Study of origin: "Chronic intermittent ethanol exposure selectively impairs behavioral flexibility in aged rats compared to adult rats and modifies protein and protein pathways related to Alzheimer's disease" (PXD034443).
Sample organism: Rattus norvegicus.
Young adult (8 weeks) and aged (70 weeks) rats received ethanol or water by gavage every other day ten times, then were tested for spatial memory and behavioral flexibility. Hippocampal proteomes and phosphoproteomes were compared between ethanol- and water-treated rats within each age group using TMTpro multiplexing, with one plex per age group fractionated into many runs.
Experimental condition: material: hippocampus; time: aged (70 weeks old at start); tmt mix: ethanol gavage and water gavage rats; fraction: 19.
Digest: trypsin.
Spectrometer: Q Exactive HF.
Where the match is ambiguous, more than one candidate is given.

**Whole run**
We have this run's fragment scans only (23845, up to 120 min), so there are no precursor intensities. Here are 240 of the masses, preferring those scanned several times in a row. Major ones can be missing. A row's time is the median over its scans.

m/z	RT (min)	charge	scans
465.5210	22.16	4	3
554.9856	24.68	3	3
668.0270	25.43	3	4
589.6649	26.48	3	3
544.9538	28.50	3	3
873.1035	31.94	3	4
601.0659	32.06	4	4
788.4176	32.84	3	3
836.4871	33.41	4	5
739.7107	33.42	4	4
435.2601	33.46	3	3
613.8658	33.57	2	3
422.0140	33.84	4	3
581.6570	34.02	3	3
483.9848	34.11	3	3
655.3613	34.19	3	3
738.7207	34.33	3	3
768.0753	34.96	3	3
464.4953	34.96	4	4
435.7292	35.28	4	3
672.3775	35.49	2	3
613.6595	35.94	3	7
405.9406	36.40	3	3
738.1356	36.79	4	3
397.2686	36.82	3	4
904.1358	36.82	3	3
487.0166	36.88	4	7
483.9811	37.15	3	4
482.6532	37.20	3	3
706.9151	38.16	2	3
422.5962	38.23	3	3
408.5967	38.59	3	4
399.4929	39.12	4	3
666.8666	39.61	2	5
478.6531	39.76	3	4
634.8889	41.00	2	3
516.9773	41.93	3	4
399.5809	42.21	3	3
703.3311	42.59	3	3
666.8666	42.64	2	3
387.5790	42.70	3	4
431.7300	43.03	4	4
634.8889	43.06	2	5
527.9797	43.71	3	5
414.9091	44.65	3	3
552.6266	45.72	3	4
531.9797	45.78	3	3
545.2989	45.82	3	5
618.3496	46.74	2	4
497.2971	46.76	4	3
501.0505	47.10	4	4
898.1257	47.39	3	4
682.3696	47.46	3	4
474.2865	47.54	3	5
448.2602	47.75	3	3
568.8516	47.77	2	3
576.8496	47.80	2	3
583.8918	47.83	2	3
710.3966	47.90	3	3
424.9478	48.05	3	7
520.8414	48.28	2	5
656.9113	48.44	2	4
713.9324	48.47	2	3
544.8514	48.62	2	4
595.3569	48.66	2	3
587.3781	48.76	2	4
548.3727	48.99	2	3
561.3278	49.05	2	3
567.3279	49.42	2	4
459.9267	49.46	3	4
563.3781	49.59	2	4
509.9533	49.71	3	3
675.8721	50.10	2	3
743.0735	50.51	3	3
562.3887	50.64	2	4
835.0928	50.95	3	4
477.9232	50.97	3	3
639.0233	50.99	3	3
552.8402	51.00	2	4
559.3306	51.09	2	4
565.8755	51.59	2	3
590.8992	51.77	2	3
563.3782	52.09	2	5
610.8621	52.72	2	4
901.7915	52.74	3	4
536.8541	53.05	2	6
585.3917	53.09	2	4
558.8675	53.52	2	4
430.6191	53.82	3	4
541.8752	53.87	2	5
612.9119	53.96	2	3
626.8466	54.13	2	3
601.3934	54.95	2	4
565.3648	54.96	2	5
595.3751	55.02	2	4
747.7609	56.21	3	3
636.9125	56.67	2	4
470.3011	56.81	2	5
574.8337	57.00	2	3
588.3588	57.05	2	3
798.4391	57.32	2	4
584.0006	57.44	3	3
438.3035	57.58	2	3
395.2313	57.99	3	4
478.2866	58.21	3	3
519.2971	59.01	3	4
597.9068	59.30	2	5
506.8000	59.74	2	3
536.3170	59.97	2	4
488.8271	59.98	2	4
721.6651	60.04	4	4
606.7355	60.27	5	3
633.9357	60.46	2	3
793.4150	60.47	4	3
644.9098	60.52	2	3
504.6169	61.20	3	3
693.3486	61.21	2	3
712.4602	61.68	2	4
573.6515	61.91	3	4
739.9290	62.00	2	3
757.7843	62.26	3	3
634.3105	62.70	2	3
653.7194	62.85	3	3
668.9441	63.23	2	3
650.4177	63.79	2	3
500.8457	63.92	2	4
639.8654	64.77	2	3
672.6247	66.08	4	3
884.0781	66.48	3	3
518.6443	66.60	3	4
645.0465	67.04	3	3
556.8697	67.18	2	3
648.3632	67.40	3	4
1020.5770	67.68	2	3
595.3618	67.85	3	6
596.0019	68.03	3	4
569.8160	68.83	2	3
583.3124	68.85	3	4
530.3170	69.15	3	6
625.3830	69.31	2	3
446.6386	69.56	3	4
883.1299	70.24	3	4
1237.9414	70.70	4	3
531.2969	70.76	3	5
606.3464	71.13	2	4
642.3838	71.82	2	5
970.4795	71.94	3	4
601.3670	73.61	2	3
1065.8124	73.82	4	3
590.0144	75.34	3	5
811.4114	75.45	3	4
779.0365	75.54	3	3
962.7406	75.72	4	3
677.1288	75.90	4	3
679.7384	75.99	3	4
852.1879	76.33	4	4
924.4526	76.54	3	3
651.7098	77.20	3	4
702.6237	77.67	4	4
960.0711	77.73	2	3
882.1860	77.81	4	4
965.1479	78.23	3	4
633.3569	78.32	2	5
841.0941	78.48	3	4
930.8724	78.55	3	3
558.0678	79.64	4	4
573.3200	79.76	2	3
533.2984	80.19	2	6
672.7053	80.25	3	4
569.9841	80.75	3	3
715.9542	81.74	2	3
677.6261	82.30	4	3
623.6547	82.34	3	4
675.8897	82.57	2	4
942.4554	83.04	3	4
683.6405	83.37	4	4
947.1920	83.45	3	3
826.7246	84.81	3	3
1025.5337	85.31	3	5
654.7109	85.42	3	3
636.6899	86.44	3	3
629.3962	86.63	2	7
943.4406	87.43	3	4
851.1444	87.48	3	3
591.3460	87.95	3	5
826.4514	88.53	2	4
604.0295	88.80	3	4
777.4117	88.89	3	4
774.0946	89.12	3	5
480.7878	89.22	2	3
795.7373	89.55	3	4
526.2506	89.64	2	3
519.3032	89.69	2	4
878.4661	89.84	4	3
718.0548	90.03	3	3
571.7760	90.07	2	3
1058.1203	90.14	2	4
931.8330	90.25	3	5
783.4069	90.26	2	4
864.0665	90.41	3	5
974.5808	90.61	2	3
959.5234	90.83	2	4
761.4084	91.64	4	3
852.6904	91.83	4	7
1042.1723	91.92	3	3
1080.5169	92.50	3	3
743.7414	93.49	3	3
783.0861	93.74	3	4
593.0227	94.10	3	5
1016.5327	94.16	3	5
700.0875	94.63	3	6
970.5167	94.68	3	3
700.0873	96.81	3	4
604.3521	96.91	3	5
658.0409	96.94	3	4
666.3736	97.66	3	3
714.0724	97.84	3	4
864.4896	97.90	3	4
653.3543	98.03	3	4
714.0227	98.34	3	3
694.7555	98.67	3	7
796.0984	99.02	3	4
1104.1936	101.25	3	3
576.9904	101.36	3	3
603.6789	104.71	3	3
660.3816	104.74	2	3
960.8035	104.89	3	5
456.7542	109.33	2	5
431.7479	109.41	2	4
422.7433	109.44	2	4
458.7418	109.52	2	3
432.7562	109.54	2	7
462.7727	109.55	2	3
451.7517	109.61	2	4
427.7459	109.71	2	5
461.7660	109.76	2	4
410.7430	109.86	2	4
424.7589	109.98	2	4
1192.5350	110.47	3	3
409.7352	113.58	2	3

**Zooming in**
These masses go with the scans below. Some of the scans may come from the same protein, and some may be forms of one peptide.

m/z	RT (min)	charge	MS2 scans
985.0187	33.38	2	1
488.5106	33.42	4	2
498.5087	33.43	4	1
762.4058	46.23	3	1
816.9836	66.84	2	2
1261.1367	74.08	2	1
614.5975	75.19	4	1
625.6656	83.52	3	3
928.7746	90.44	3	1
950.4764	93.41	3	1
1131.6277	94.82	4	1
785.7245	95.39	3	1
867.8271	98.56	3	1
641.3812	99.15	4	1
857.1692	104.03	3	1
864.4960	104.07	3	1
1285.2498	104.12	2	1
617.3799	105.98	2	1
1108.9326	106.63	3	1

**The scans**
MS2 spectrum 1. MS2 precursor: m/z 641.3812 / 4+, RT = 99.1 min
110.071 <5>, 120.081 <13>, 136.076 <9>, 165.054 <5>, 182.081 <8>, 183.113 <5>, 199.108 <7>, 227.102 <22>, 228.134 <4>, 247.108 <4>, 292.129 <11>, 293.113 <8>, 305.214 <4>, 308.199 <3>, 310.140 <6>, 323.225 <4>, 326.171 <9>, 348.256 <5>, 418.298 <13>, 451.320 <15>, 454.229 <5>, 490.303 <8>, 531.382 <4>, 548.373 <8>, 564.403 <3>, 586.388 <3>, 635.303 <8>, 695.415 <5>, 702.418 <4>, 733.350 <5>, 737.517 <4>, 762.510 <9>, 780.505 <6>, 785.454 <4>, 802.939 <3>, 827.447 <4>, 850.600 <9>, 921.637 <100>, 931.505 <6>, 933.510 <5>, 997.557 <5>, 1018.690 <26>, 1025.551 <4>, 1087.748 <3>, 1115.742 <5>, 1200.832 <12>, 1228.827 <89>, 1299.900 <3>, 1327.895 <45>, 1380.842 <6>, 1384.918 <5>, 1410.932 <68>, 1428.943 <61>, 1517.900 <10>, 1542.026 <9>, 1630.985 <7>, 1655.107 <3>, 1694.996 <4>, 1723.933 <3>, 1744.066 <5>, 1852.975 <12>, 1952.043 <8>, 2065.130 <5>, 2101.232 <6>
Peaks accounted for: y1 +Y (182.081), y2 +Q (310.140), y5 +PEV (635.303), b1 +(tmtpro)-K(tmtpro) (737.517), b2 +L (850.600), b3 +A (921.637), b4 +P (1018.690), b5 +P (1115.742), b6 +L (1228.827), b7 +V (1327.895), b8 +T (1428.943), b9 +L (1542.026), b10 +L (1655.107), y2-H2O (292.129), y2-NH3 (293.113), b8-H2O (1410.932), b9-H2O(2+) (762.510), a5 (1087.748), a6 (1200.832), a7 (1299.900), EP-CO internal (199.108), EP internal (227.102), VQ internal (228.134), PPL internal (308.199), PEV internal (326.171), PEVQ internal (454.229), imm Y (136.076), tag ion (305.214)
Top hit: (tmtpro)-K(tmtpro)LAPPLVTLLSGEPEVQY
Confidence: 0.99
Protein: AP-2 complex subunit beta (Ap2b1, P62944)

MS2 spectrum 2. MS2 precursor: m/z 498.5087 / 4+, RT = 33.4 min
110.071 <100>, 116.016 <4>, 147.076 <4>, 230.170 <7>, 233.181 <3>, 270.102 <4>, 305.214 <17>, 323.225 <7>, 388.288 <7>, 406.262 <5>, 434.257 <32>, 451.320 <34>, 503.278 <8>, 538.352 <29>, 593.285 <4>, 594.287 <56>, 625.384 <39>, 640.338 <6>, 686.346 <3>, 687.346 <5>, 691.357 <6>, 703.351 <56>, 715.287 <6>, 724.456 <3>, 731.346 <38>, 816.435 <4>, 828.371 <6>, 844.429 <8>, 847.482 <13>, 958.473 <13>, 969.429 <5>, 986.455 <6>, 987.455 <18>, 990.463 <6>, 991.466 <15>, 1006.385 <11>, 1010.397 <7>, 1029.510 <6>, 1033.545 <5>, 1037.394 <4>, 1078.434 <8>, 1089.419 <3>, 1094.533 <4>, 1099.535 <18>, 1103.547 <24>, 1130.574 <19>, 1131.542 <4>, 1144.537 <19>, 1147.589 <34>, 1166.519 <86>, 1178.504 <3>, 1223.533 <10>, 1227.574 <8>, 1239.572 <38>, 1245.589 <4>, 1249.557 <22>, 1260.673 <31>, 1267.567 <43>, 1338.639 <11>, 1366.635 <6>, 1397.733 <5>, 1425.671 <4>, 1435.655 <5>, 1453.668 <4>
Peaks accounted for: y1 +K(tmtpro) (451.320), y2 +S (538.352), y3 +S (625.384), y4 +V (724.456), y7 +AD(na)T (1033.545), y8 +N (1147.589), y9 +L (1260.673), y10 +H (1397.733), b1 +(tmtpro)-E (434.257), b2 +C(cam) (594.287), b3 +H (731.346), b4 +L (844.429), b5 +N (958.473), b6 +A (1029.510), b7 +D(na) (1166.519), b8 +T (1267.567), b9 +V (1366.635), b10 +S (1453.668), b8-H2O (1249.557), b10-H2O (1435.655), a1 (406.262), a3 (703.351), a4 (816.435), a8 (1239.572), a9 (1338.639), a10 (1425.671), imm H (110.071), tag ion (305.214)
Top hit: (tmtpro)-EC(cam)HLNADTVSSK(tmtpro), carrying a sodium ion in place of a proton (+21.982 Da) at an undetermined site
Confidence: 0.90
Protein: AP-2 complex subunit beta (Ap2b1, P62944)

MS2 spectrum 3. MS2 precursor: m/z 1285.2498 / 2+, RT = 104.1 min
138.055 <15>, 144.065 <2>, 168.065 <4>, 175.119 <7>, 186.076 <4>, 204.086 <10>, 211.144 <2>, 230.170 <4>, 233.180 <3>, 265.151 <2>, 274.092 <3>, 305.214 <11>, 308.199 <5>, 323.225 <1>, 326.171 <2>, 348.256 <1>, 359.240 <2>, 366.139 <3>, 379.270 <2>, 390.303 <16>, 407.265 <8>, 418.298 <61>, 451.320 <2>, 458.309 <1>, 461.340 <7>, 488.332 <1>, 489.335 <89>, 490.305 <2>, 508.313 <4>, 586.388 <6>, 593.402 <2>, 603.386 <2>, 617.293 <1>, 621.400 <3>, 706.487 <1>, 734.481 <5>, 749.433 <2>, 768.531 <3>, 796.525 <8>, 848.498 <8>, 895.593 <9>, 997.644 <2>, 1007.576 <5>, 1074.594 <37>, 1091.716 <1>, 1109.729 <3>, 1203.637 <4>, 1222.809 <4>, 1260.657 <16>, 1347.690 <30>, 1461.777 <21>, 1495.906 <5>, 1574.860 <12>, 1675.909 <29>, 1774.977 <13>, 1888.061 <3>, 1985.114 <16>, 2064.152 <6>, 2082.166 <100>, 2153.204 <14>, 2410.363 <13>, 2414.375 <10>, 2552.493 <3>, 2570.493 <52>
Peaks accounted for: y1 +R (175.119), y3 +AL (359.240), y4 +V (458.309), y6 +QY (749.433), y7 +V (848.498), y9 +PE (1074.594), y10 +E (1203.637), y11 +G (1260.657), y12 +S (1347.690), b1 +(tmtpro)-L (418.298), b2 +A (489.335), b3 +P (586.388), b5 +PL (796.525), b6 +V (895.593), b8 +TL (1109.729), b9 +L (1222.809), b12 +SGE (1495.906), y19-NH3 (2064.152), b8-H2O (1091.716), a1 (390.303), a2 (461.340), a5 (768.531), PL internal (211.144), PPL internal (308.199), PEV internal (326.171), PPLV internal (407.265), PPLVT internal (508.313), PEVQY internal (617.293), PPLVTL internal (621.400), tag ion (305.214)
Top hit: (tmtpro)-LAPPLVTLLSGEPEVQYVALR
Confidence: 0.99
Protein: AP-2 complex subunit beta (Ap2b1, P62944)

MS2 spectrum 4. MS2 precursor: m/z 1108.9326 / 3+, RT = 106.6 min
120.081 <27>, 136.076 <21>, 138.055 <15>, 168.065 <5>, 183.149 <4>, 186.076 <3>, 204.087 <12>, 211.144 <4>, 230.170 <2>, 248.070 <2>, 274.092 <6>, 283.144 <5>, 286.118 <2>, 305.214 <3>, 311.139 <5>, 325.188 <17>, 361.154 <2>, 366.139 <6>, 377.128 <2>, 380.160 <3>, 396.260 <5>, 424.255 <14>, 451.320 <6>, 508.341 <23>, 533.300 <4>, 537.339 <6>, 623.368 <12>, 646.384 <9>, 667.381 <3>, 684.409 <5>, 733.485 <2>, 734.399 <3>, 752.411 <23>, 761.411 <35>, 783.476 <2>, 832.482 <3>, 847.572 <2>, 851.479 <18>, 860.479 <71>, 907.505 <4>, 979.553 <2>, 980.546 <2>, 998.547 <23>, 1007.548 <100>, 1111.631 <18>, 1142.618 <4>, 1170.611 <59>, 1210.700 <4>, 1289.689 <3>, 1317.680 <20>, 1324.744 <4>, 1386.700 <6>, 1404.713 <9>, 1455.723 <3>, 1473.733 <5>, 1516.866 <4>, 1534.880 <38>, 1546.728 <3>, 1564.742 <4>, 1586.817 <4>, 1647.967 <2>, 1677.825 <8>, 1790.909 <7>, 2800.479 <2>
Peaks accounted for: y1 +K(tmtpro) (451.320), y2 +G (508.341), y3 +D (623.368), y4 +E (752.411), y5 +V (851.479), y6 +F (998.547), y7 +L (1111.631), y8 +V (1210.700), y9 +N (1324.744), y11 +PL (1534.880), y12 +I (1647.967), b2 +(tmtpro)-NN (533.300), b3 +I (646.384), b4 +D (761.411), b5 +V (860.479), b6 +F (1007.548), b7 +Y (1170.611), b8 +F (1317.680), b9 +S (1404.713), b10 +C(cam) (1564.742), b11 +L (1677.825), b12 +I (1790.909), y4-H2O (734.399), y11-H2O (1516.866), b9-H2O (1386.700), b10-H2O (1546.728), a5 (832.482), a6 (979.553), a7 (1142.618), a8 (1289.689), IP-CO internal (183.149), IP internal (211.144), SC(cam) internal (248.070), FY-CO internal (283.144), FY internal (311.139), PLN internal (325.188), SC(cam)L internal (361.154), PLNV internal (424.255), PLNVL internal (537.339), PLNVLF internal (684.409), imm F (120.081), imm Y (136.076), tag ion (305.214)
Top hit: (tmtpro)-NNIDVFYFSC(cam)LIPLNVLFVEDGK(tmtpro)
Confidence: 0.99
Protein: AP-2 complex subunit beta (Ap2b1, P62944)

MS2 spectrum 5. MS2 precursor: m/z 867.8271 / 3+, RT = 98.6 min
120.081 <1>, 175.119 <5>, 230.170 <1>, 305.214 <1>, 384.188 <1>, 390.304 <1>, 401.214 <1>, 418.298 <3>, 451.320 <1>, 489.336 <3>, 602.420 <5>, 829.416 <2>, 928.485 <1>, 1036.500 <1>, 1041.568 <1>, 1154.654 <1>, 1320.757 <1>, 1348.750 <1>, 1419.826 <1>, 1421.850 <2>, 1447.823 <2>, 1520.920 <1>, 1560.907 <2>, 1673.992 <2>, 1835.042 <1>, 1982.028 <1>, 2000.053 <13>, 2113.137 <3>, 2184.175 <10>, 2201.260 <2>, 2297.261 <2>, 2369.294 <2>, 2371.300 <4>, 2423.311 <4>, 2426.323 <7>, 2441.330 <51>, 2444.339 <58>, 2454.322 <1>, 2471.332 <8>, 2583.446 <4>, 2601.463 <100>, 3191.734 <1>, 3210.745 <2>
Peaks accounted for: -
Top hit: no confident match

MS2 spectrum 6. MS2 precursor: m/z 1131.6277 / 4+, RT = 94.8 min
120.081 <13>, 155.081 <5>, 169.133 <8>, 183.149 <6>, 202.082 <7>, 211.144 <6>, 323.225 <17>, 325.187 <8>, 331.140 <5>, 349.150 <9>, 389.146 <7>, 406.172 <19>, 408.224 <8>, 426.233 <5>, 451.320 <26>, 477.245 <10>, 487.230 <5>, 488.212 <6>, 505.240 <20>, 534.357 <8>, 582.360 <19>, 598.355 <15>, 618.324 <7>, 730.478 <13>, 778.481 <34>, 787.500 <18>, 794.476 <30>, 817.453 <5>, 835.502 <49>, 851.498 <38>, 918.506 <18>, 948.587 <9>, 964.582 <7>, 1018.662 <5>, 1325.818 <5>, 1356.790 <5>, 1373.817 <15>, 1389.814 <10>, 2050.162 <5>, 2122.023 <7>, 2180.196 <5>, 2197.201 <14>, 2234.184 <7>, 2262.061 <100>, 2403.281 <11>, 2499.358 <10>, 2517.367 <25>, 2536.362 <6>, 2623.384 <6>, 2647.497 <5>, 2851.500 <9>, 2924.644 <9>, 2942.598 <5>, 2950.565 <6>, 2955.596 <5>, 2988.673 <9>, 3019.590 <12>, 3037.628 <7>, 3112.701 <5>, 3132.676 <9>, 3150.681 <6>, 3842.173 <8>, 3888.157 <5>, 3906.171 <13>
Peaks accounted for: y1 +K(tmtpro) (451.320), y2 +M (582.360), y4 +PV (778.481), y5 +G (835.502), y6 +L (948.587), y10 (1373.817), b17 (2050.162), b18 +M(ox) (2197.201), b21 +PNQ (2536.362), b22 +S (2623.384), b24 +ID (2851.500), b25 +V (2950.565), b27 +SL (3150.681), y10-NH3 (1356.790), b26-H2O (3019.590), b27-H2O (3132.676), PLN internal (325.187), PLNT internal (426.233), imm F (120.081)
Top hit: (tmtpro)-NSFGVIPSTPLAIHTPLM(ox)PNQSIDVSLPLNTLGPVMK(tmtpro)
Confidence: 0.90
Protein: AP-2 complex subunit beta (Ap2b1, P62944)

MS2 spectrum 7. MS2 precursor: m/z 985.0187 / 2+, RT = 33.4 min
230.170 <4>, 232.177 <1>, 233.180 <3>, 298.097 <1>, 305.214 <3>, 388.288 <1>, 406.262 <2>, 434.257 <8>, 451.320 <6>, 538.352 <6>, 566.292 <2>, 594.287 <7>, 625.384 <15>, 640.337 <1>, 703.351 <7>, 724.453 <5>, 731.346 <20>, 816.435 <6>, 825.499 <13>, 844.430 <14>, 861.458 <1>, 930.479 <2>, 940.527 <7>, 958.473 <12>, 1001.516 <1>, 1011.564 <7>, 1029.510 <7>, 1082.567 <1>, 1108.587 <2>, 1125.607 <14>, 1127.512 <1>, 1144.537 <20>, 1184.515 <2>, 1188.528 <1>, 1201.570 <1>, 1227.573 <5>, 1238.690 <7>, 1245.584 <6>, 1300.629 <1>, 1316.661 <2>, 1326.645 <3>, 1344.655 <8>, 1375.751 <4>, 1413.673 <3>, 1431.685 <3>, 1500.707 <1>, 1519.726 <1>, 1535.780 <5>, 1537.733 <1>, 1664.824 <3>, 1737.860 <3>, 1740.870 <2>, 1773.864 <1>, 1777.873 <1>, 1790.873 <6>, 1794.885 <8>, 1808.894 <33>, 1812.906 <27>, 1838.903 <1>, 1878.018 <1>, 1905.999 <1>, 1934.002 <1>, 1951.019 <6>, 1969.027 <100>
Relative to scan 2, the neutral mass is about 21.98 Da lighter. Shared peaks include that scan's b3, b4, b5, b6, y1, y2, y3 and y4. Shifted by that mass: that scan's b7 to 1144.537, b8 to 1245.584, b9 to 1344.655, b10 to 1431.685, y7 to 1011.564.
Peaks accounted for: y1 +K(tmtpro) (451.320), y2 +S (538.352), y3 +S (625.384), y4 +V (724.453), y5 +T (825.499), y6 +D (940.527), y7 +A (1011.564), y8 +N (1125.607), y9 +L (1238.690), y10 +H (1375.751), y11 +C(cam) (1535.780), b1 +(tmtpro)-E (434.257), b2 +C(cam) (594.287), b3 +H (731.346), b4 +L (844.430), b5 +N (958.473), b6 +A (1029.510), b7 +D (1144.537), b8 +T (1245.584), b9 +V (1344.655), b10 +S (1431.685), y8-NH3 (1108.587), b7-NH3 (1127.512), b8-H2O (1227.573), b9-H2O (1326.645), b10-H2O (1413.673), b11-H2O (1500.707), a1 (406.262), a2 (566.292), a3 (703.351), a4 (816.435), a5 (930.479), a6 (1001.516), a9 (1316.661), precursor (1969.027), C(cam)H internal (298.097), tag ion (305.214)
Top hit: (tmtpro)-EC(cam)HLNADTVSSK(tmtpro)
Confidence: 0.99
Protein: AP-2 complex subunit beta (Ap2b1, P62944)

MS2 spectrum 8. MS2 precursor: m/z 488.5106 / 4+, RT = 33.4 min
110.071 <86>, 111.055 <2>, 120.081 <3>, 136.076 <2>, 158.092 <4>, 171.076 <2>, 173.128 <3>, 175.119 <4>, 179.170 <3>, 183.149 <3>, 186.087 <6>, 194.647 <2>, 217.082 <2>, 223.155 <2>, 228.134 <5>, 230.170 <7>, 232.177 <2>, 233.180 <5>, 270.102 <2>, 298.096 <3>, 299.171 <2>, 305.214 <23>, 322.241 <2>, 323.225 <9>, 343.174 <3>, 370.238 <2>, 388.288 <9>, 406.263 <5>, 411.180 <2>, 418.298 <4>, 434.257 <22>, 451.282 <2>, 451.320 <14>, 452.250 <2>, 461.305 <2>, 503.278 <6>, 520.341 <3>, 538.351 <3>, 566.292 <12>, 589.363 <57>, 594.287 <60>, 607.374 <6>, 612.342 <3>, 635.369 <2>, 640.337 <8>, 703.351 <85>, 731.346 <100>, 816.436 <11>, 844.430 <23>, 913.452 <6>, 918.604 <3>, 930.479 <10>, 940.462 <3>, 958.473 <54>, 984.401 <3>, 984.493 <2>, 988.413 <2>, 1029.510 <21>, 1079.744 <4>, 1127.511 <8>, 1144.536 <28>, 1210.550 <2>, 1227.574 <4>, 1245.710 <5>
Against scan 7, this peptide measures about 18.01 Da lighter. Shared peaks include that scan's b2, b3, b4, b5, b6, b7, y1 and y2. Shifted by that mass: that scan's y3 to 607.374.
Peaks accounted for: y1 +K(tmtpro) (451.320), y2 +S (538.351), y3 +S(-h2o) (607.374), b1 +(tmtpro)-E (434.257), b2 +C(cam) (594.287), b3 +H (731.346), b4 +L (844.430), b5 +N (958.473), b6 +A (1029.510), b7 +D (1144.536), y2-H2O (520.341), y3-H2O (589.363), b5-H2O (940.462), b7-NH3 (1127.511), b8-H2O (1227.574), a1 (406.263), a2 (566.292), a3 (703.351), a4 (816.436), a5 (930.479), NA-CO internal (158.092), NA internal (186.087), DT internal (217.082), LN internal (228.134), C(cam)H-CO internal (270.102), C(cam)H internal (298.096), LNA internal (299.171), C(cam)HL internal (411.180), imm H (110.071), tag ion (305.214)
Top hit: (tmtpro)-EC(cam)HLNADTVS(-h2o)SK(tmtpro)
Confidence: 0.55
Other contenders: (tmtpro)-EC(cam)HLNADT(-h2o)VSSK(tmtpro) [0.25]; (tmtpro)-EC(cam)HLNADTVSS(-h2o)K(tmtpro) [0.05]
Localization is not certain.
Protein: AP-2 complex subunit beta (Ap2b1, P62944)

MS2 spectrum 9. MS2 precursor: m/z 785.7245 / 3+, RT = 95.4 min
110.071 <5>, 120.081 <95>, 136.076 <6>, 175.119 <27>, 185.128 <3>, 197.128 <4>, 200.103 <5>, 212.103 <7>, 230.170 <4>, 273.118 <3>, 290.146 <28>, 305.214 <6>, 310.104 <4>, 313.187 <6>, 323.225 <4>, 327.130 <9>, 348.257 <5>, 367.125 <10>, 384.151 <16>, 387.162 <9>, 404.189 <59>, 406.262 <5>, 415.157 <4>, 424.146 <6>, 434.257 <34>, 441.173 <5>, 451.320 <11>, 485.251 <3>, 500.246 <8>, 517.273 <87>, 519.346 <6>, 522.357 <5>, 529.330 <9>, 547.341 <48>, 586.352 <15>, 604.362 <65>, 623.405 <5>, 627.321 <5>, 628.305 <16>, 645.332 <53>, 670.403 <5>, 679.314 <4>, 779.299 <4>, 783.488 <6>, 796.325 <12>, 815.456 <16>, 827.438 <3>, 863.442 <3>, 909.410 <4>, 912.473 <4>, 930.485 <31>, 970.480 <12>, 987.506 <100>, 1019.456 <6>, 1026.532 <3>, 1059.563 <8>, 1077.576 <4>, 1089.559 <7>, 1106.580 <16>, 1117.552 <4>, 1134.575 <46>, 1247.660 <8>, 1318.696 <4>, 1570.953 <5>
Peaks accounted for: y1 +R (175.119), y2 +D (290.146), y3 +N (404.189), y4 +L (517.273), y5 +Q (645.332), y6 +C(triox) (796.325), y7 +L (909.410), b1 +(tmtpro)-E (434.257), b2 +I (547.341), b3 +G (604.362), b5 +PN (815.456), b6 +D (930.485), b7 +G (987.506), b8 +F (1134.575), b9 +L (1247.660), b10 +A (1318.696), y2-NH3 (273.118), y3-NH3 (387.162), y4-NH3 (500.246), y5-H2O (627.321), y5-NH3 (628.305), y6-NH3 (779.299), y8-H2O (1019.456), b2-H2O (529.330), b3-H2O (586.352), b6-H2O (912.473), b7-NH3 (970.480), b8-NH3 (1117.552), a1 (406.262), a2 (519.346), a8 (1106.580), LA internal (185.128), AQ internal (200.103), PN internal (212.103), LAQ internal (313.187), PND internal (327.130), GPND internal (384.151), imm F (120.081), tag ion (305.214)
Top hit: (tmtpro)-EIGPNDGFLAQLC(triox)QLNDR
Confidence: 0.90
Protein: Dual specificity protein phosphatase (Dusp3, A0ABK0LDS2)

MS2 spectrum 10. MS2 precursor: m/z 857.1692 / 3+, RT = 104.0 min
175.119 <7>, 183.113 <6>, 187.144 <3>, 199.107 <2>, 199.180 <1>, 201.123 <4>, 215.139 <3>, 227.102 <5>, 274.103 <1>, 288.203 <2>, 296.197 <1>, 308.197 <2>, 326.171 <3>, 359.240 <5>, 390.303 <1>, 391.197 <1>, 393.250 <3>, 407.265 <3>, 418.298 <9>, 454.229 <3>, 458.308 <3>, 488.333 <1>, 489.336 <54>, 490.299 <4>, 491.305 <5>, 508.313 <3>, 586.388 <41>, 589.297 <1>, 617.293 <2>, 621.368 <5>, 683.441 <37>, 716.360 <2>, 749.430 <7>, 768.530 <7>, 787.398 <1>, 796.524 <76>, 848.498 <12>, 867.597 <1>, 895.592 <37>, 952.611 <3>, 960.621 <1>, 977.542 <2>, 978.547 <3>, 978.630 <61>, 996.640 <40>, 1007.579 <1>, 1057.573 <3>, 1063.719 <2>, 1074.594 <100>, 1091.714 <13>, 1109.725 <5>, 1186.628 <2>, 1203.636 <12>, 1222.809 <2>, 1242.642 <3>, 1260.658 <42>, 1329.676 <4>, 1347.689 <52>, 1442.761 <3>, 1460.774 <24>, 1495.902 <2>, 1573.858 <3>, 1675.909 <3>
Same neutral mass as scan 3, at another charge and at about the same time. The peaks in common include scan 3's y3, y4, y6, y7, y9, y10, y11 and y12.
Peaks accounted for: y1 +R (175.119), y2 +L (288.203), y3 +A (359.240), y4 +V (458.308), y5 +Y (621.368), y6 +Q (749.430), y7 +V (848.498), y8 +E (977.542), y9 +P (1074.594), y10 +E (1203.636), y11 +G (1260.658), y12 +S (1347.689), y13 +L (1460.774), y14 +L (1573.858), b1 +(tmtpro)-L (418.298), b2 +A (489.336), b3 +P (586.388), b4 +P (683.441), b5 +L (796.524), b6 +V (895.592), b7 +T (996.640), b8 +L (1109.725), b9 +L (1222.809), b12 +SGE (1495.902), y9-NH3 (1057.573), y11-H2O (1242.642), y12-H2O (1329.676), y13-H2O (1442.761), b7-H2O (978.630), b8-H2O (1091.714), a1 (390.303), a5 (768.530), a6 (867.597), VT-H2O internal (183.113), TL-CO internal (187.144), EP-CO internal (199.107), VT internal (201.123), TL internal (215.139), EP internal (227.102), SGE internal (274.103), PPL internal (308.197), PEV internal (326.171), VQY internal (391.197), PPLV internal (407.265), PEVQ internal (454.229), PPLVT internal (508.313), PEVQY internal (617.293), PEVQYV internal (716.360)
Top hit: (tmtpro)-LAPPLVTLLSGEPEVQYVALR
Confidence: 0.99
Protein: AP-2 complex subunit beta (Ap2b1, P62944)

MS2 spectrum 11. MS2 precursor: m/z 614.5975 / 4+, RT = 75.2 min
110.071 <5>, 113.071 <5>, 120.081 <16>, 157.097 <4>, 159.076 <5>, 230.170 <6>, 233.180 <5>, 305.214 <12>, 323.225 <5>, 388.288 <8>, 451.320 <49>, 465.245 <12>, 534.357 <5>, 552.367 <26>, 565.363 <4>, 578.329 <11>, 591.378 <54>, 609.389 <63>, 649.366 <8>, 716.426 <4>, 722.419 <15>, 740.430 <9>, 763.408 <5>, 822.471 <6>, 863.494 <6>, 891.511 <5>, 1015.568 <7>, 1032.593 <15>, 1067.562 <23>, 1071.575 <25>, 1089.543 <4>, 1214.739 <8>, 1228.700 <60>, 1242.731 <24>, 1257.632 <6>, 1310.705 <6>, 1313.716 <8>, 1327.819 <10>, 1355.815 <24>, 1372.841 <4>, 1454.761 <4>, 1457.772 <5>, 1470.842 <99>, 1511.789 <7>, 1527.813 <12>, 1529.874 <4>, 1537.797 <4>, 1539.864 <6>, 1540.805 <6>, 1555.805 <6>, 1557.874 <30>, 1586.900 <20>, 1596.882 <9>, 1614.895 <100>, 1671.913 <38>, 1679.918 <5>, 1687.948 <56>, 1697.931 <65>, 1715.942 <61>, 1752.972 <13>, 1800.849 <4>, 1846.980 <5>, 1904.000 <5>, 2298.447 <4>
Peaks accounted for: y1 +K(tmtpro) (451.320), y2 +T (552.367), y3 +G (609.389), y4 +M (740.430), b1 +(tmtpro)-C(cam) (465.245), b2 +L (578.329), b3 +A (649.366), b4 +N (763.408), b6 +LR (1032.593), b8 +PL (1242.731), b9 +L (1355.815), b10 +D (1470.842), b11 +S (1557.874), b12 +G (1614.895), b13 +T (1715.942), b14 +M (1846.980), b15 +G (1904.000), y2-H2O (534.357), y3-H2O (591.378), y4-H2O (722.419), b6-NH3 (1015.568), b11-H2O (1539.864), b12-H2O (1596.882), b13-H2O (1697.931), a8 (1214.739), a9 (1327.819), a11 (1529.874), a12 (1586.900), a13 (1687.948), GT internal (159.076), tag ion (305.214)
Top hit: (tmtpro)-C(cam)LANLRPLLDSGTMGTK(tmtpro)
Confidence: 0.99
Protein: Ubiquitin-like modifier activating enzyme 6 (Uba6, A0ABK0LTY5)

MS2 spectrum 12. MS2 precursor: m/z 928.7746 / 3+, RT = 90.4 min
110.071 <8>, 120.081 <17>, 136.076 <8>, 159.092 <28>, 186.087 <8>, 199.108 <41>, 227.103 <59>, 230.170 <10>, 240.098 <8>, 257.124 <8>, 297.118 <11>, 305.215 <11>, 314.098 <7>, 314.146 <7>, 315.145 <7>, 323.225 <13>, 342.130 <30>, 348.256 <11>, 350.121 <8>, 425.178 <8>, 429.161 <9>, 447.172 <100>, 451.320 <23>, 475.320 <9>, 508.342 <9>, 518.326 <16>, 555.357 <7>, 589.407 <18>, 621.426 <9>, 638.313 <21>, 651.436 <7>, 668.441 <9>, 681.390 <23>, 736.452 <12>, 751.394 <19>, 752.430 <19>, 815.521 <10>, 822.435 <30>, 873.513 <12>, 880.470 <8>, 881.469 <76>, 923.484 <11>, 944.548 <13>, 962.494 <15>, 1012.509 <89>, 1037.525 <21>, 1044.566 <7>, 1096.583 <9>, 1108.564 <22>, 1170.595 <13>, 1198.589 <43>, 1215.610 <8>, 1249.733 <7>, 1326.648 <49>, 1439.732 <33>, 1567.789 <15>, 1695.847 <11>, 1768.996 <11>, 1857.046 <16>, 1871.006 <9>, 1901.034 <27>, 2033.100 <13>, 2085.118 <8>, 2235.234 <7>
Peaks accounted for: y3 +EDS (350.121), y4 +P (447.172), b3 +(tmtpro)-GGV (518.326), b4 +Y (681.390), b5 +A (752.430), b6 +E (881.469), b7 +M (1012.509), b8 +W (1198.589), b9 +Q (1326.648), b10 +L (1439.732), b11 +Q (1567.789), b12 +Q (1695.847), y4-H2O (429.161), a8 (1170.595), QG internal (186.087), PE-CO internal (199.108), PE internal (227.103), QQ internal (257.124), QQG internal (314.146), WQ internal (315.145), PED internal (342.130), imm Y (136.076), imm W (159.092), tag ion (305.215)
Top hit: (tmtpro)-GGVYAEMWQLQQQGQETVPEDS
Confidence: 0.99
Protein: ATP-binding cassette sub-family B member 6 (Abcb6, O70595)

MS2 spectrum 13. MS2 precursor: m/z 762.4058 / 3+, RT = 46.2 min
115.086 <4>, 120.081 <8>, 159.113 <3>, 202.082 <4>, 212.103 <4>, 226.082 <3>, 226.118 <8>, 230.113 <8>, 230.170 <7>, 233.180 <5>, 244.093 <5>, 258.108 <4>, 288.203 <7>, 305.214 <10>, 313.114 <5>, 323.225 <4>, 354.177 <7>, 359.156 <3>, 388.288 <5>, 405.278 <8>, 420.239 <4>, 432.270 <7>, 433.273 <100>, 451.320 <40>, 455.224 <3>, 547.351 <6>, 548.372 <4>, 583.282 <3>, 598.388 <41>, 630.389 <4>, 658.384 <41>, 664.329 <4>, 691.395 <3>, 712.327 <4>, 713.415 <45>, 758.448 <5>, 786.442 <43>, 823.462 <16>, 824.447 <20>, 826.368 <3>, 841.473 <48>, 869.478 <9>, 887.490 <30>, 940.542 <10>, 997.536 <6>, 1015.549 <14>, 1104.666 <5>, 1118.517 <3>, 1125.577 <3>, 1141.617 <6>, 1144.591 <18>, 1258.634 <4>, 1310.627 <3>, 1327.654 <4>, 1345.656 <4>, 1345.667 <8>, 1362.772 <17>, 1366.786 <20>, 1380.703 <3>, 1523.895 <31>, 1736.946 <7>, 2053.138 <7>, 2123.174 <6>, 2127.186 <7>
Peaks accounted for: y1 +K(tmtpro) (451.320), y2 +F (598.388), y3 +D (713.415), y4 +Q (841.473), y5 +V (940.542), y7 +NS (1141.617), b1 +(tmtpro)-Q (433.273), b3 +PQ (658.384), b4 +Q (786.442), b5 +T (887.490), b6 +Q (1015.549), b7 +E (1144.591), b8 +N (1258.634), b9 +S (1345.667), y4-H2O (823.462), y4-NH3 (824.447), y9-H2O (1380.703), b5-H2O (869.478), b6-H2O (997.536), b9-H2O (1327.654), a1 (405.278), a3 (630.389), a4 (758.448), NS internal (202.082), QT-H2O internal (212.103), EN-H2O internal (226.082), PQ internal (226.118), QT internal (230.113), EN internal (244.093), QE internal (258.108), PQQ internal (354.177), TQE internal (359.156), PQQT internal (455.224), PQQTQ internal (583.282), PQQTQE internal (712.327), imm F (120.081), tag ion (305.214)
Top hit: (tmtpro)-QPQQTQENSVQDFK(tmtpro)
Confidence: 0.99
Protein: Ubiquitin carboxyl-terminal hydrolase (Usp33, F1LPJ7)

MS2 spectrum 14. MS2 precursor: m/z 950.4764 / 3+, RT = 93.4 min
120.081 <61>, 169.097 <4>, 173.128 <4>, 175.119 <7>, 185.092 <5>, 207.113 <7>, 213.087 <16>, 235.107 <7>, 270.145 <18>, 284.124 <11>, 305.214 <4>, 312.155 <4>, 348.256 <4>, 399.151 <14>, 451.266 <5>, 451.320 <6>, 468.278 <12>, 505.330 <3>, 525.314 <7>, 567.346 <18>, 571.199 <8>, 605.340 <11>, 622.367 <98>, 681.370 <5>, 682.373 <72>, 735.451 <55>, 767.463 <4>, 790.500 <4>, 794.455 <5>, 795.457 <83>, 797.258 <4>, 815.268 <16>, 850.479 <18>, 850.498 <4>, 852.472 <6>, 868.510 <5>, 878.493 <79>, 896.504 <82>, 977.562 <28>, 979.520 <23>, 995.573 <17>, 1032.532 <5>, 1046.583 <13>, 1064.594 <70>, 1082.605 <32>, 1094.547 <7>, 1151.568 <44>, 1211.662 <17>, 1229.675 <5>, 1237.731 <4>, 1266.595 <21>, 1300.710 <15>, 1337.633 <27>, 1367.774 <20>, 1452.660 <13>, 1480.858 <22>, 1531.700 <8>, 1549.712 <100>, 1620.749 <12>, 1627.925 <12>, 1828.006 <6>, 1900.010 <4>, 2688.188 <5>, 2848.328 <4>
Peaks accounted for: y1 +R (175.119), y5 (525.314), y6 +P (622.367), y7 +L (735.451), y8 +D (850.479), y9 +E (979.520), y10 +D (1094.547), y11 +G (1151.568), y12 +D (1266.595), y13 +A (1337.633), y14 +D (1452.660), y15 +P (1549.712), y16 +A (1620.749), b1 +(tmtpro)-Y (468.278), b2 +V (567.346), b3 +D (682.373), b4 +L (795.457), b5 +T (896.504), b6 +V (995.573), b7 +S (1082.605), b8 +F (1229.675), b9 +A (1300.710), y4-NH3 (451.266), y6-NH3 (605.340), y15-H2O (1531.700), b5-H2O (878.493), b6-H2O (977.562), b7-H2O (1064.594), b8-H2O (1211.662), a4 (767.463), a5 (868.510), AP internal (169.097), PD-CO internal (185.092), SF-CO internal (207.113), PD internal (213.087), SF internal (235.107), APD internal (284.124), PDAD internal (399.151), PDADGD internal (571.199), imm F (120.081), tag ion (305.214)
Top hit: (tmtpro)-YVDLTVSFAPDADGDEDLPGPPVR
Confidence: 0.99
Protein: Ubiquitin-like modifier activating enzyme 6 (Uba6, A0ABK0LTY5)

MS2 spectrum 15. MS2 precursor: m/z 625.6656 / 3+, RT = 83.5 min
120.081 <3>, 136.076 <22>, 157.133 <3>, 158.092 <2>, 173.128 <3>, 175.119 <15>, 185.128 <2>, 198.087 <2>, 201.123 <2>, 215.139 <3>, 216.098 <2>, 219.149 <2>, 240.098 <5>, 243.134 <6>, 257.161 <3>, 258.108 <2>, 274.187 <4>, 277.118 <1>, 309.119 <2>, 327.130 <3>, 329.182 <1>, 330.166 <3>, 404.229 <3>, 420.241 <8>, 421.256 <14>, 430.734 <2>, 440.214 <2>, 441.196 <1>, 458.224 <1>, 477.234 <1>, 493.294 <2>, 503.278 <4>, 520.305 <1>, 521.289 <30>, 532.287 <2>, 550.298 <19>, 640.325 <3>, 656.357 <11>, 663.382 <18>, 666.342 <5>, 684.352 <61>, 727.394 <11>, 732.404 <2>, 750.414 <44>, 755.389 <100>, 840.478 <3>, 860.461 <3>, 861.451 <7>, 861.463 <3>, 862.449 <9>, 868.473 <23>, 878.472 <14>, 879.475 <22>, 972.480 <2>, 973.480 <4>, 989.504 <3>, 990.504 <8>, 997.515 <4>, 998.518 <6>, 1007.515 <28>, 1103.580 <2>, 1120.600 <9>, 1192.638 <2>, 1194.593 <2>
Peaks accounted for: y1 +R (175.119), y2 +V (274.187), y3 +F (421.256), y4 +E (550.298), y5 +L (663.382), y6 +S (750.414), y7 +Q (878.472), y8 +E (1007.515), y9 +L (1120.600), b1 +(tmtpro)-D (420.241), b2 +T (521.289), b3 +Y (684.352), b4 +A (755.389), b5 +L (868.473), b6 +E (997.515), y1-NH3 (158.092), y2-NH3 (257.161), y3-NH3 (404.229), y4-H2O (532.287), y6-H2O (732.404), y7-H2O (860.461), y7-NH3 (861.451), y7-H2O(2+) (430.734), y8-H2O (989.504), y9-NH3 (1103.580), b2-H2O (503.278), b3-H2O (666.342), b8-H2O (1194.593), a2 (493.294), a3 (656.357), a4 (727.394), a5 (840.478), AL-CO internal (157.133), SL-CO internal (173.128), AL internal (185.128), QS-H2O internal (198.087), SL internal (201.123), LE-CO internal (215.139), QS internal (216.098), EQ-H2O internal (240.098), LE internal (243.134), EQ internal (258.108), EF internal (277.118), QSL internal (329.182), SLE internal (330.166), LEQS internal (458.224), YALE internal (477.234), imm F (120.081), imm Y (136.076), y7-H2O iso1 (861.463)
Top hit: (tmtpro)-DTYALEQSLEFVR
Confidence: 0.99
Protein: Metabotropic glutamate receptor 3 (Grm3, P31422)

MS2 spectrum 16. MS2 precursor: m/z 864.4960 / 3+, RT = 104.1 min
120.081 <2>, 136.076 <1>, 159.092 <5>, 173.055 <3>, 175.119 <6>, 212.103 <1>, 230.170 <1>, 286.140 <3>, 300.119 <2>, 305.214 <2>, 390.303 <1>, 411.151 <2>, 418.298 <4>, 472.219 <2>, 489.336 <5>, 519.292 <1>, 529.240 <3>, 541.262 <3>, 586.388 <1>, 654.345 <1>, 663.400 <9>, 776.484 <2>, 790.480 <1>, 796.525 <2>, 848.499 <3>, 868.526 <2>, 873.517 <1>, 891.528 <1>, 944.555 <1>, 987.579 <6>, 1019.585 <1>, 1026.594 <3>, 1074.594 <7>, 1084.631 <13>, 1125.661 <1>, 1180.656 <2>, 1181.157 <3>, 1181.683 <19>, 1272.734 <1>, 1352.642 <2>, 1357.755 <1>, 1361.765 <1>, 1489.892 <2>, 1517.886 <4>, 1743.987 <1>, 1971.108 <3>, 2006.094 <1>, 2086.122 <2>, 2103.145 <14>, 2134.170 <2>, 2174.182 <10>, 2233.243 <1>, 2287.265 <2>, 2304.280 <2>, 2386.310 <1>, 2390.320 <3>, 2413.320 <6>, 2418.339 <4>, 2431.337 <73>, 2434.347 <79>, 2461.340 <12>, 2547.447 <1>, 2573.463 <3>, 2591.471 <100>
Relative to scan 10, the neutral mass is about 21.98 Da heavier. Recurring here: that scan's b1, b2, b3, b5, y1, y7 and y9. Shifted by that mass: scan 10's b12 to 1517.886.
Peaks accounted for: y1 +R (175.119), y7 (848.499), y9 +PE (1074.594), y18 (2006.094), y19 +P (2103.145), y20 +A (2174.182), b1 +(tmtpro)-L (418.298), b2 +A (489.336), b3 +P (586.388), b5 +PL (796.525), b12 (1517.886), b14 +PE (1743.987), b16 +VQ (1971.108), b17 +Y (2134.170), b18 +V (2233.243), b19 +A (2304.280), y12-NH3 (1352.642), y19-NH3 (2086.122), b19-NH3 (2287.265), a1 (390.303), a12 (1489.892), precursor (2591.471), imm Y (136.076), tag ion (305.214)
Top hit: (tmtpro)-LAPPLVTLLSGEPEVQYVALR plus a sodium ion in place of a proton (+21.982 Da), site not determined
Confidence: 0.90
Protein: AP-2 complex subunit beta (Ap2b1, P62944)

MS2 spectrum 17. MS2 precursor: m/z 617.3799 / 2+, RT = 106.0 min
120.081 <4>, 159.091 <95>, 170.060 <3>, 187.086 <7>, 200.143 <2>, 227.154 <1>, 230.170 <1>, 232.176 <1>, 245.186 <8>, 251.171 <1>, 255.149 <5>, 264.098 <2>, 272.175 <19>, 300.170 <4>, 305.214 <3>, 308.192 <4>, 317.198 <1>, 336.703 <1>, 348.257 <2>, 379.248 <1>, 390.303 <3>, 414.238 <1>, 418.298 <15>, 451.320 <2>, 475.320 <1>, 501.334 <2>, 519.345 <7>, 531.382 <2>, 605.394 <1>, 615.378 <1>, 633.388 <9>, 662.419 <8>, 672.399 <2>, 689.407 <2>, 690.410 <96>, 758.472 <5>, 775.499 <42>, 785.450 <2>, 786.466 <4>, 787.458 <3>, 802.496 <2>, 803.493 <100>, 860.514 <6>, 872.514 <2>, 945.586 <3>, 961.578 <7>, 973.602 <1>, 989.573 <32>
Peaks accounted for: y2 +IL (245.186), b1 +(tmtpro)-L (418.298), b2 +T (519.345), b3 +N (633.388), b4 +G (690.410), b5 +I (803.493), b6 +W (989.573), b2-H2O (501.334), b3-H2O (615.378), b4-H2O (672.399), b5-NH3 (786.466), a1 (390.303), a3 (605.394), a4 (662.419), a5 (775.499), a6 (961.578), IW-CO internal (272.175), IW internal (300.170), imm W (159.091), tag ion (305.214)
Top hit: (tmtpro)-LTNGIWIL
Confidence: 0.99
Protein: AP-2 complex subunit beta (Ap2b1, P62944)

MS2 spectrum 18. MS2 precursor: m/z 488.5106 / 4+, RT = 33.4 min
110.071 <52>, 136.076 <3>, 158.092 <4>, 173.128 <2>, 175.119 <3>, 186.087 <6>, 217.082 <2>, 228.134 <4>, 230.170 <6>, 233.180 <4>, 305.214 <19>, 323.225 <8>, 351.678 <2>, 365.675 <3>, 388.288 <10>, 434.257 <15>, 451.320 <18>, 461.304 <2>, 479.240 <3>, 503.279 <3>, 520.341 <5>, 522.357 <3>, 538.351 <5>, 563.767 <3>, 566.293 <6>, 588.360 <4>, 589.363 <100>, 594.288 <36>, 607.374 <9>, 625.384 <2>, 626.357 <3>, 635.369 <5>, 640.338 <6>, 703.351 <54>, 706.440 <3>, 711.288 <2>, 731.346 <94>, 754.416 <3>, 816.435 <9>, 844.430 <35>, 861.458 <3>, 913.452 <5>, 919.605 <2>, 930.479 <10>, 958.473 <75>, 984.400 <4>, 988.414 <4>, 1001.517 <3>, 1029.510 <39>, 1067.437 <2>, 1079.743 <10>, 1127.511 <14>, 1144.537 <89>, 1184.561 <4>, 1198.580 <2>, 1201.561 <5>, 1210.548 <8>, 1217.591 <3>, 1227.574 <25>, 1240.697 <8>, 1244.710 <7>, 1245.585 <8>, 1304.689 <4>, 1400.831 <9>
Peaks accounted for: -
Top hit: unidentified

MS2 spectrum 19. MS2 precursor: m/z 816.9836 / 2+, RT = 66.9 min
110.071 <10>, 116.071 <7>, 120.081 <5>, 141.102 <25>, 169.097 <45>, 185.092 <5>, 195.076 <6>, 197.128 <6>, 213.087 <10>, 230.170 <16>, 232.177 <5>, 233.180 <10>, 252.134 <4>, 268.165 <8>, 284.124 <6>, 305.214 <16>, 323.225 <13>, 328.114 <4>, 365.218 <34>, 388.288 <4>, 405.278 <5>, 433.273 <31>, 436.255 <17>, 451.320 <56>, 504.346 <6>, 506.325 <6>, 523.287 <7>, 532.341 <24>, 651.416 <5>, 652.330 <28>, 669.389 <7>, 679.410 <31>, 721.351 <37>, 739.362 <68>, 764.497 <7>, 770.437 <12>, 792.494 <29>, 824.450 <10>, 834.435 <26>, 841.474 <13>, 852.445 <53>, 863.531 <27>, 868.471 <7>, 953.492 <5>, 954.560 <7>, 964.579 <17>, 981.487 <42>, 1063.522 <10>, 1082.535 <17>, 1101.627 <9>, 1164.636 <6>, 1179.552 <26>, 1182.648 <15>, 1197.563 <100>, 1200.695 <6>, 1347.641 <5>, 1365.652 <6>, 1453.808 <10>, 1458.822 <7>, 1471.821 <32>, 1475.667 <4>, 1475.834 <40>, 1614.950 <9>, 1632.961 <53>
Peaks accounted for: y1 +K(tmtpro) (451.320), y2 +W(diox) (669.389), y3 +T (770.437), y4 +A (841.474), y5 +L (954.560), y6 +F (1101.627), y7 +V (1200.695), b1 +(tmtpro)-Q (433.273), b2 +V (532.341), b3 +F (679.410), b4 +L (792.494), b5 +A (863.531), b6 +T (964.579), b7 +W(diox) (1182.648), y4-NH3 (824.450), b7-H2O (1164.636), a1 (405.278), a2 (504.346), a3 (651.416), a4 (764.497), precursor (1632.961), imm F (120.081), tag ion (305.214)
Top hit: (tmtpro)-QVFLATW(diox)K(tmtpro)
Confidence: 0.90
Protein: AP-2 complex subunit beta (Ap2b1, P62944)

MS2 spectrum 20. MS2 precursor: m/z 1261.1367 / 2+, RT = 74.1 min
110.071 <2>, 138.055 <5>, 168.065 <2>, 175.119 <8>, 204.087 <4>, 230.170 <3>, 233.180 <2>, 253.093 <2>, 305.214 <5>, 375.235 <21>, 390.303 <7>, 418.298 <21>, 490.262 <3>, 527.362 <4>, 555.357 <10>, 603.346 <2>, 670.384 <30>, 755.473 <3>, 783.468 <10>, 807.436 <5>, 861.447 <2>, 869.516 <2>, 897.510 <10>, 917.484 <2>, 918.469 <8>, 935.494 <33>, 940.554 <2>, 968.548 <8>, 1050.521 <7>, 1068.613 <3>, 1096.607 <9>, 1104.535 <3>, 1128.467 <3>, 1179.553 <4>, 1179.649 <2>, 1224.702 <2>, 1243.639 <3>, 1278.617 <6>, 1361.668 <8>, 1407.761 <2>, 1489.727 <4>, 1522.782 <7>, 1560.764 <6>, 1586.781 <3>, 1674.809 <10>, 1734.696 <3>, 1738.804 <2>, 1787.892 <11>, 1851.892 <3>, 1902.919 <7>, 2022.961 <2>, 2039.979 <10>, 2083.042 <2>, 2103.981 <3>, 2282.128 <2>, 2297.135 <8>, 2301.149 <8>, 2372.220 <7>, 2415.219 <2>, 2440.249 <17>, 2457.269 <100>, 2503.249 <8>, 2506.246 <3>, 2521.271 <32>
Peaks accounted for: y1 +R (175.119), y3 +SL (375.235), y4 +D (490.262), y5 +L (603.346), y7 +GF (807.436), y8 +Q (935.494), y9 +D (1050.521), y15 (1738.804), y16 +I (1851.892), y18 +HD (2103.981), b1 +(tmtpro)-L (418.298), b2 +H (555.357), b3 +D (670.384), b4 +I (783.468), b5 +N (897.510), b6 +A (968.548), b7 +Q (1096.607), b8 +M(ox) (1243.639), b11 +VED (1586.781), y8-H2O (917.484), y8-NH3 (918.469), y12-CH4SO (1361.668), y13-CH4SO (1489.727), y14-CH4SO (1560.764), y15-CH4SO (1674.809), y16-CH4SO (1787.892), y17-CH4SO (1902.919), y18-CH4SO (2039.979), b8-CH4SO (1179.649), b10-CH4SO (1407.761), b11-CH4SO (1522.782), b16-CH4SO (2083.042), a1 (390.303), a2 (527.362), a4 (755.473), a5 (869.516), a6 (940.554), a7 (1068.613), precursor (2521.271), HD internal (253.093), imm H (110.071), tag ion (305.214)
Top hit: (tmtpro)-LHDINAQM(ox)VEDQGFLDSLR
Confidence: 0.99
Protein: AP-2 complex subunit beta (Ap2b1, P62944)

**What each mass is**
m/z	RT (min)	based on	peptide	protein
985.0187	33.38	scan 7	(tmtpro)-EC(cam)HLNADTVSSK(tmtpro)	Ap2b1
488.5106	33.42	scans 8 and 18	(tmtpro)-EC(cam)HLNADTVS(-h2o)SK(tmtpro) (site uncertain)	Ap2b1
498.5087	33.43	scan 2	(tmtpro)-EC(cam)HLNADTVSSK(tmtpro) with a sodium ion in place of a proton (+21.982 Da); the site is not settled	Ap2b1
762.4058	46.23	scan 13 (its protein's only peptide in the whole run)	(tmtpro)-QPQQTQENSVQDFK(tmtpro)	Usp33 (rests on one peptide)
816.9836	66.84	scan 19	(tmtpro)-QVFLATW(diox)K(tmtpro)	Ap2b1
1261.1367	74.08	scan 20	(tmtpro)-LHDINAQM(ox)VEDQGFLDSLR	Ap2b1
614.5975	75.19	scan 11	(tmtpro)-C(cam)LANLRPLLDSGTMGTK(tmtpro)	Uba6
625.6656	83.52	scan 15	(tmtpro)-DTYALEQSLEFVR	Grm3
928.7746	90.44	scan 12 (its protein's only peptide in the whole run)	(tmtpro)-GGVYAEMWQLQQQGQETVPEDS	Abcb6 (rests on one peptide)
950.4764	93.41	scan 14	(tmtpro)-YVDLTVSFAPDADGDEDLPGPPVR	Uba6
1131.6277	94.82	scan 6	(tmtpro)-NSFGVIPSTPLAIHTPLM(ox)PNQSIDVSLPLNTLGPVMK(tmtpro)	Ap2b1
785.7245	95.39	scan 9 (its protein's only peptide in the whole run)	(tmtpro)-EIGPNDGFLAQLC(triox)QLNDR	Dusp3 (rests on one peptide)
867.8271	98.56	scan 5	unknown	-
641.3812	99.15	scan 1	(tmtpro)-K(tmtpro)LAPPLVTLLSGEPEVQY	Ap2b1
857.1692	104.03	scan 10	(tmtpro)-LAPPLVTLLSGEPEVQYVALR	Ap2b1
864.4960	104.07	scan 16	(tmtpro)-LAPPLVTLLSGEPEVQYVALR and a sodium ion in place of a proton (+21.982 Da), position not fixed by the fragments	Ap2b1
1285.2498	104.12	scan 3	(tmtpro)-LAPPLVTLLSGEPEVQYVALR	Ap2b1
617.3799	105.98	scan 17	(tmtpro)-LTNGIWIL	Ap2b1
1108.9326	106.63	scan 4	(tmtpro)-NNIDVFYFSC(cam)LIPLNVLFVEDGK(tmtpro)	Ap2b1

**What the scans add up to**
- Scans 1, 2, 3, 4, 6, 7, 8, 10, 16, 17, 19 and 20: 8 peptides of AP-2 complex subunit beta (Ap2b1, P62944). These scans cover residues 148-166, 283-304, 760-796, 809-831, 835-842, 856-867 and 893-900 of its 937 residues.
- Scans 11 and 14: 2 peptides of Ubiquitin-like modifier activating enzyme 6 (Uba6, A0ABK0LTY5). These scans cover residues 845-861 and 1285-1308 of its 1317 residues.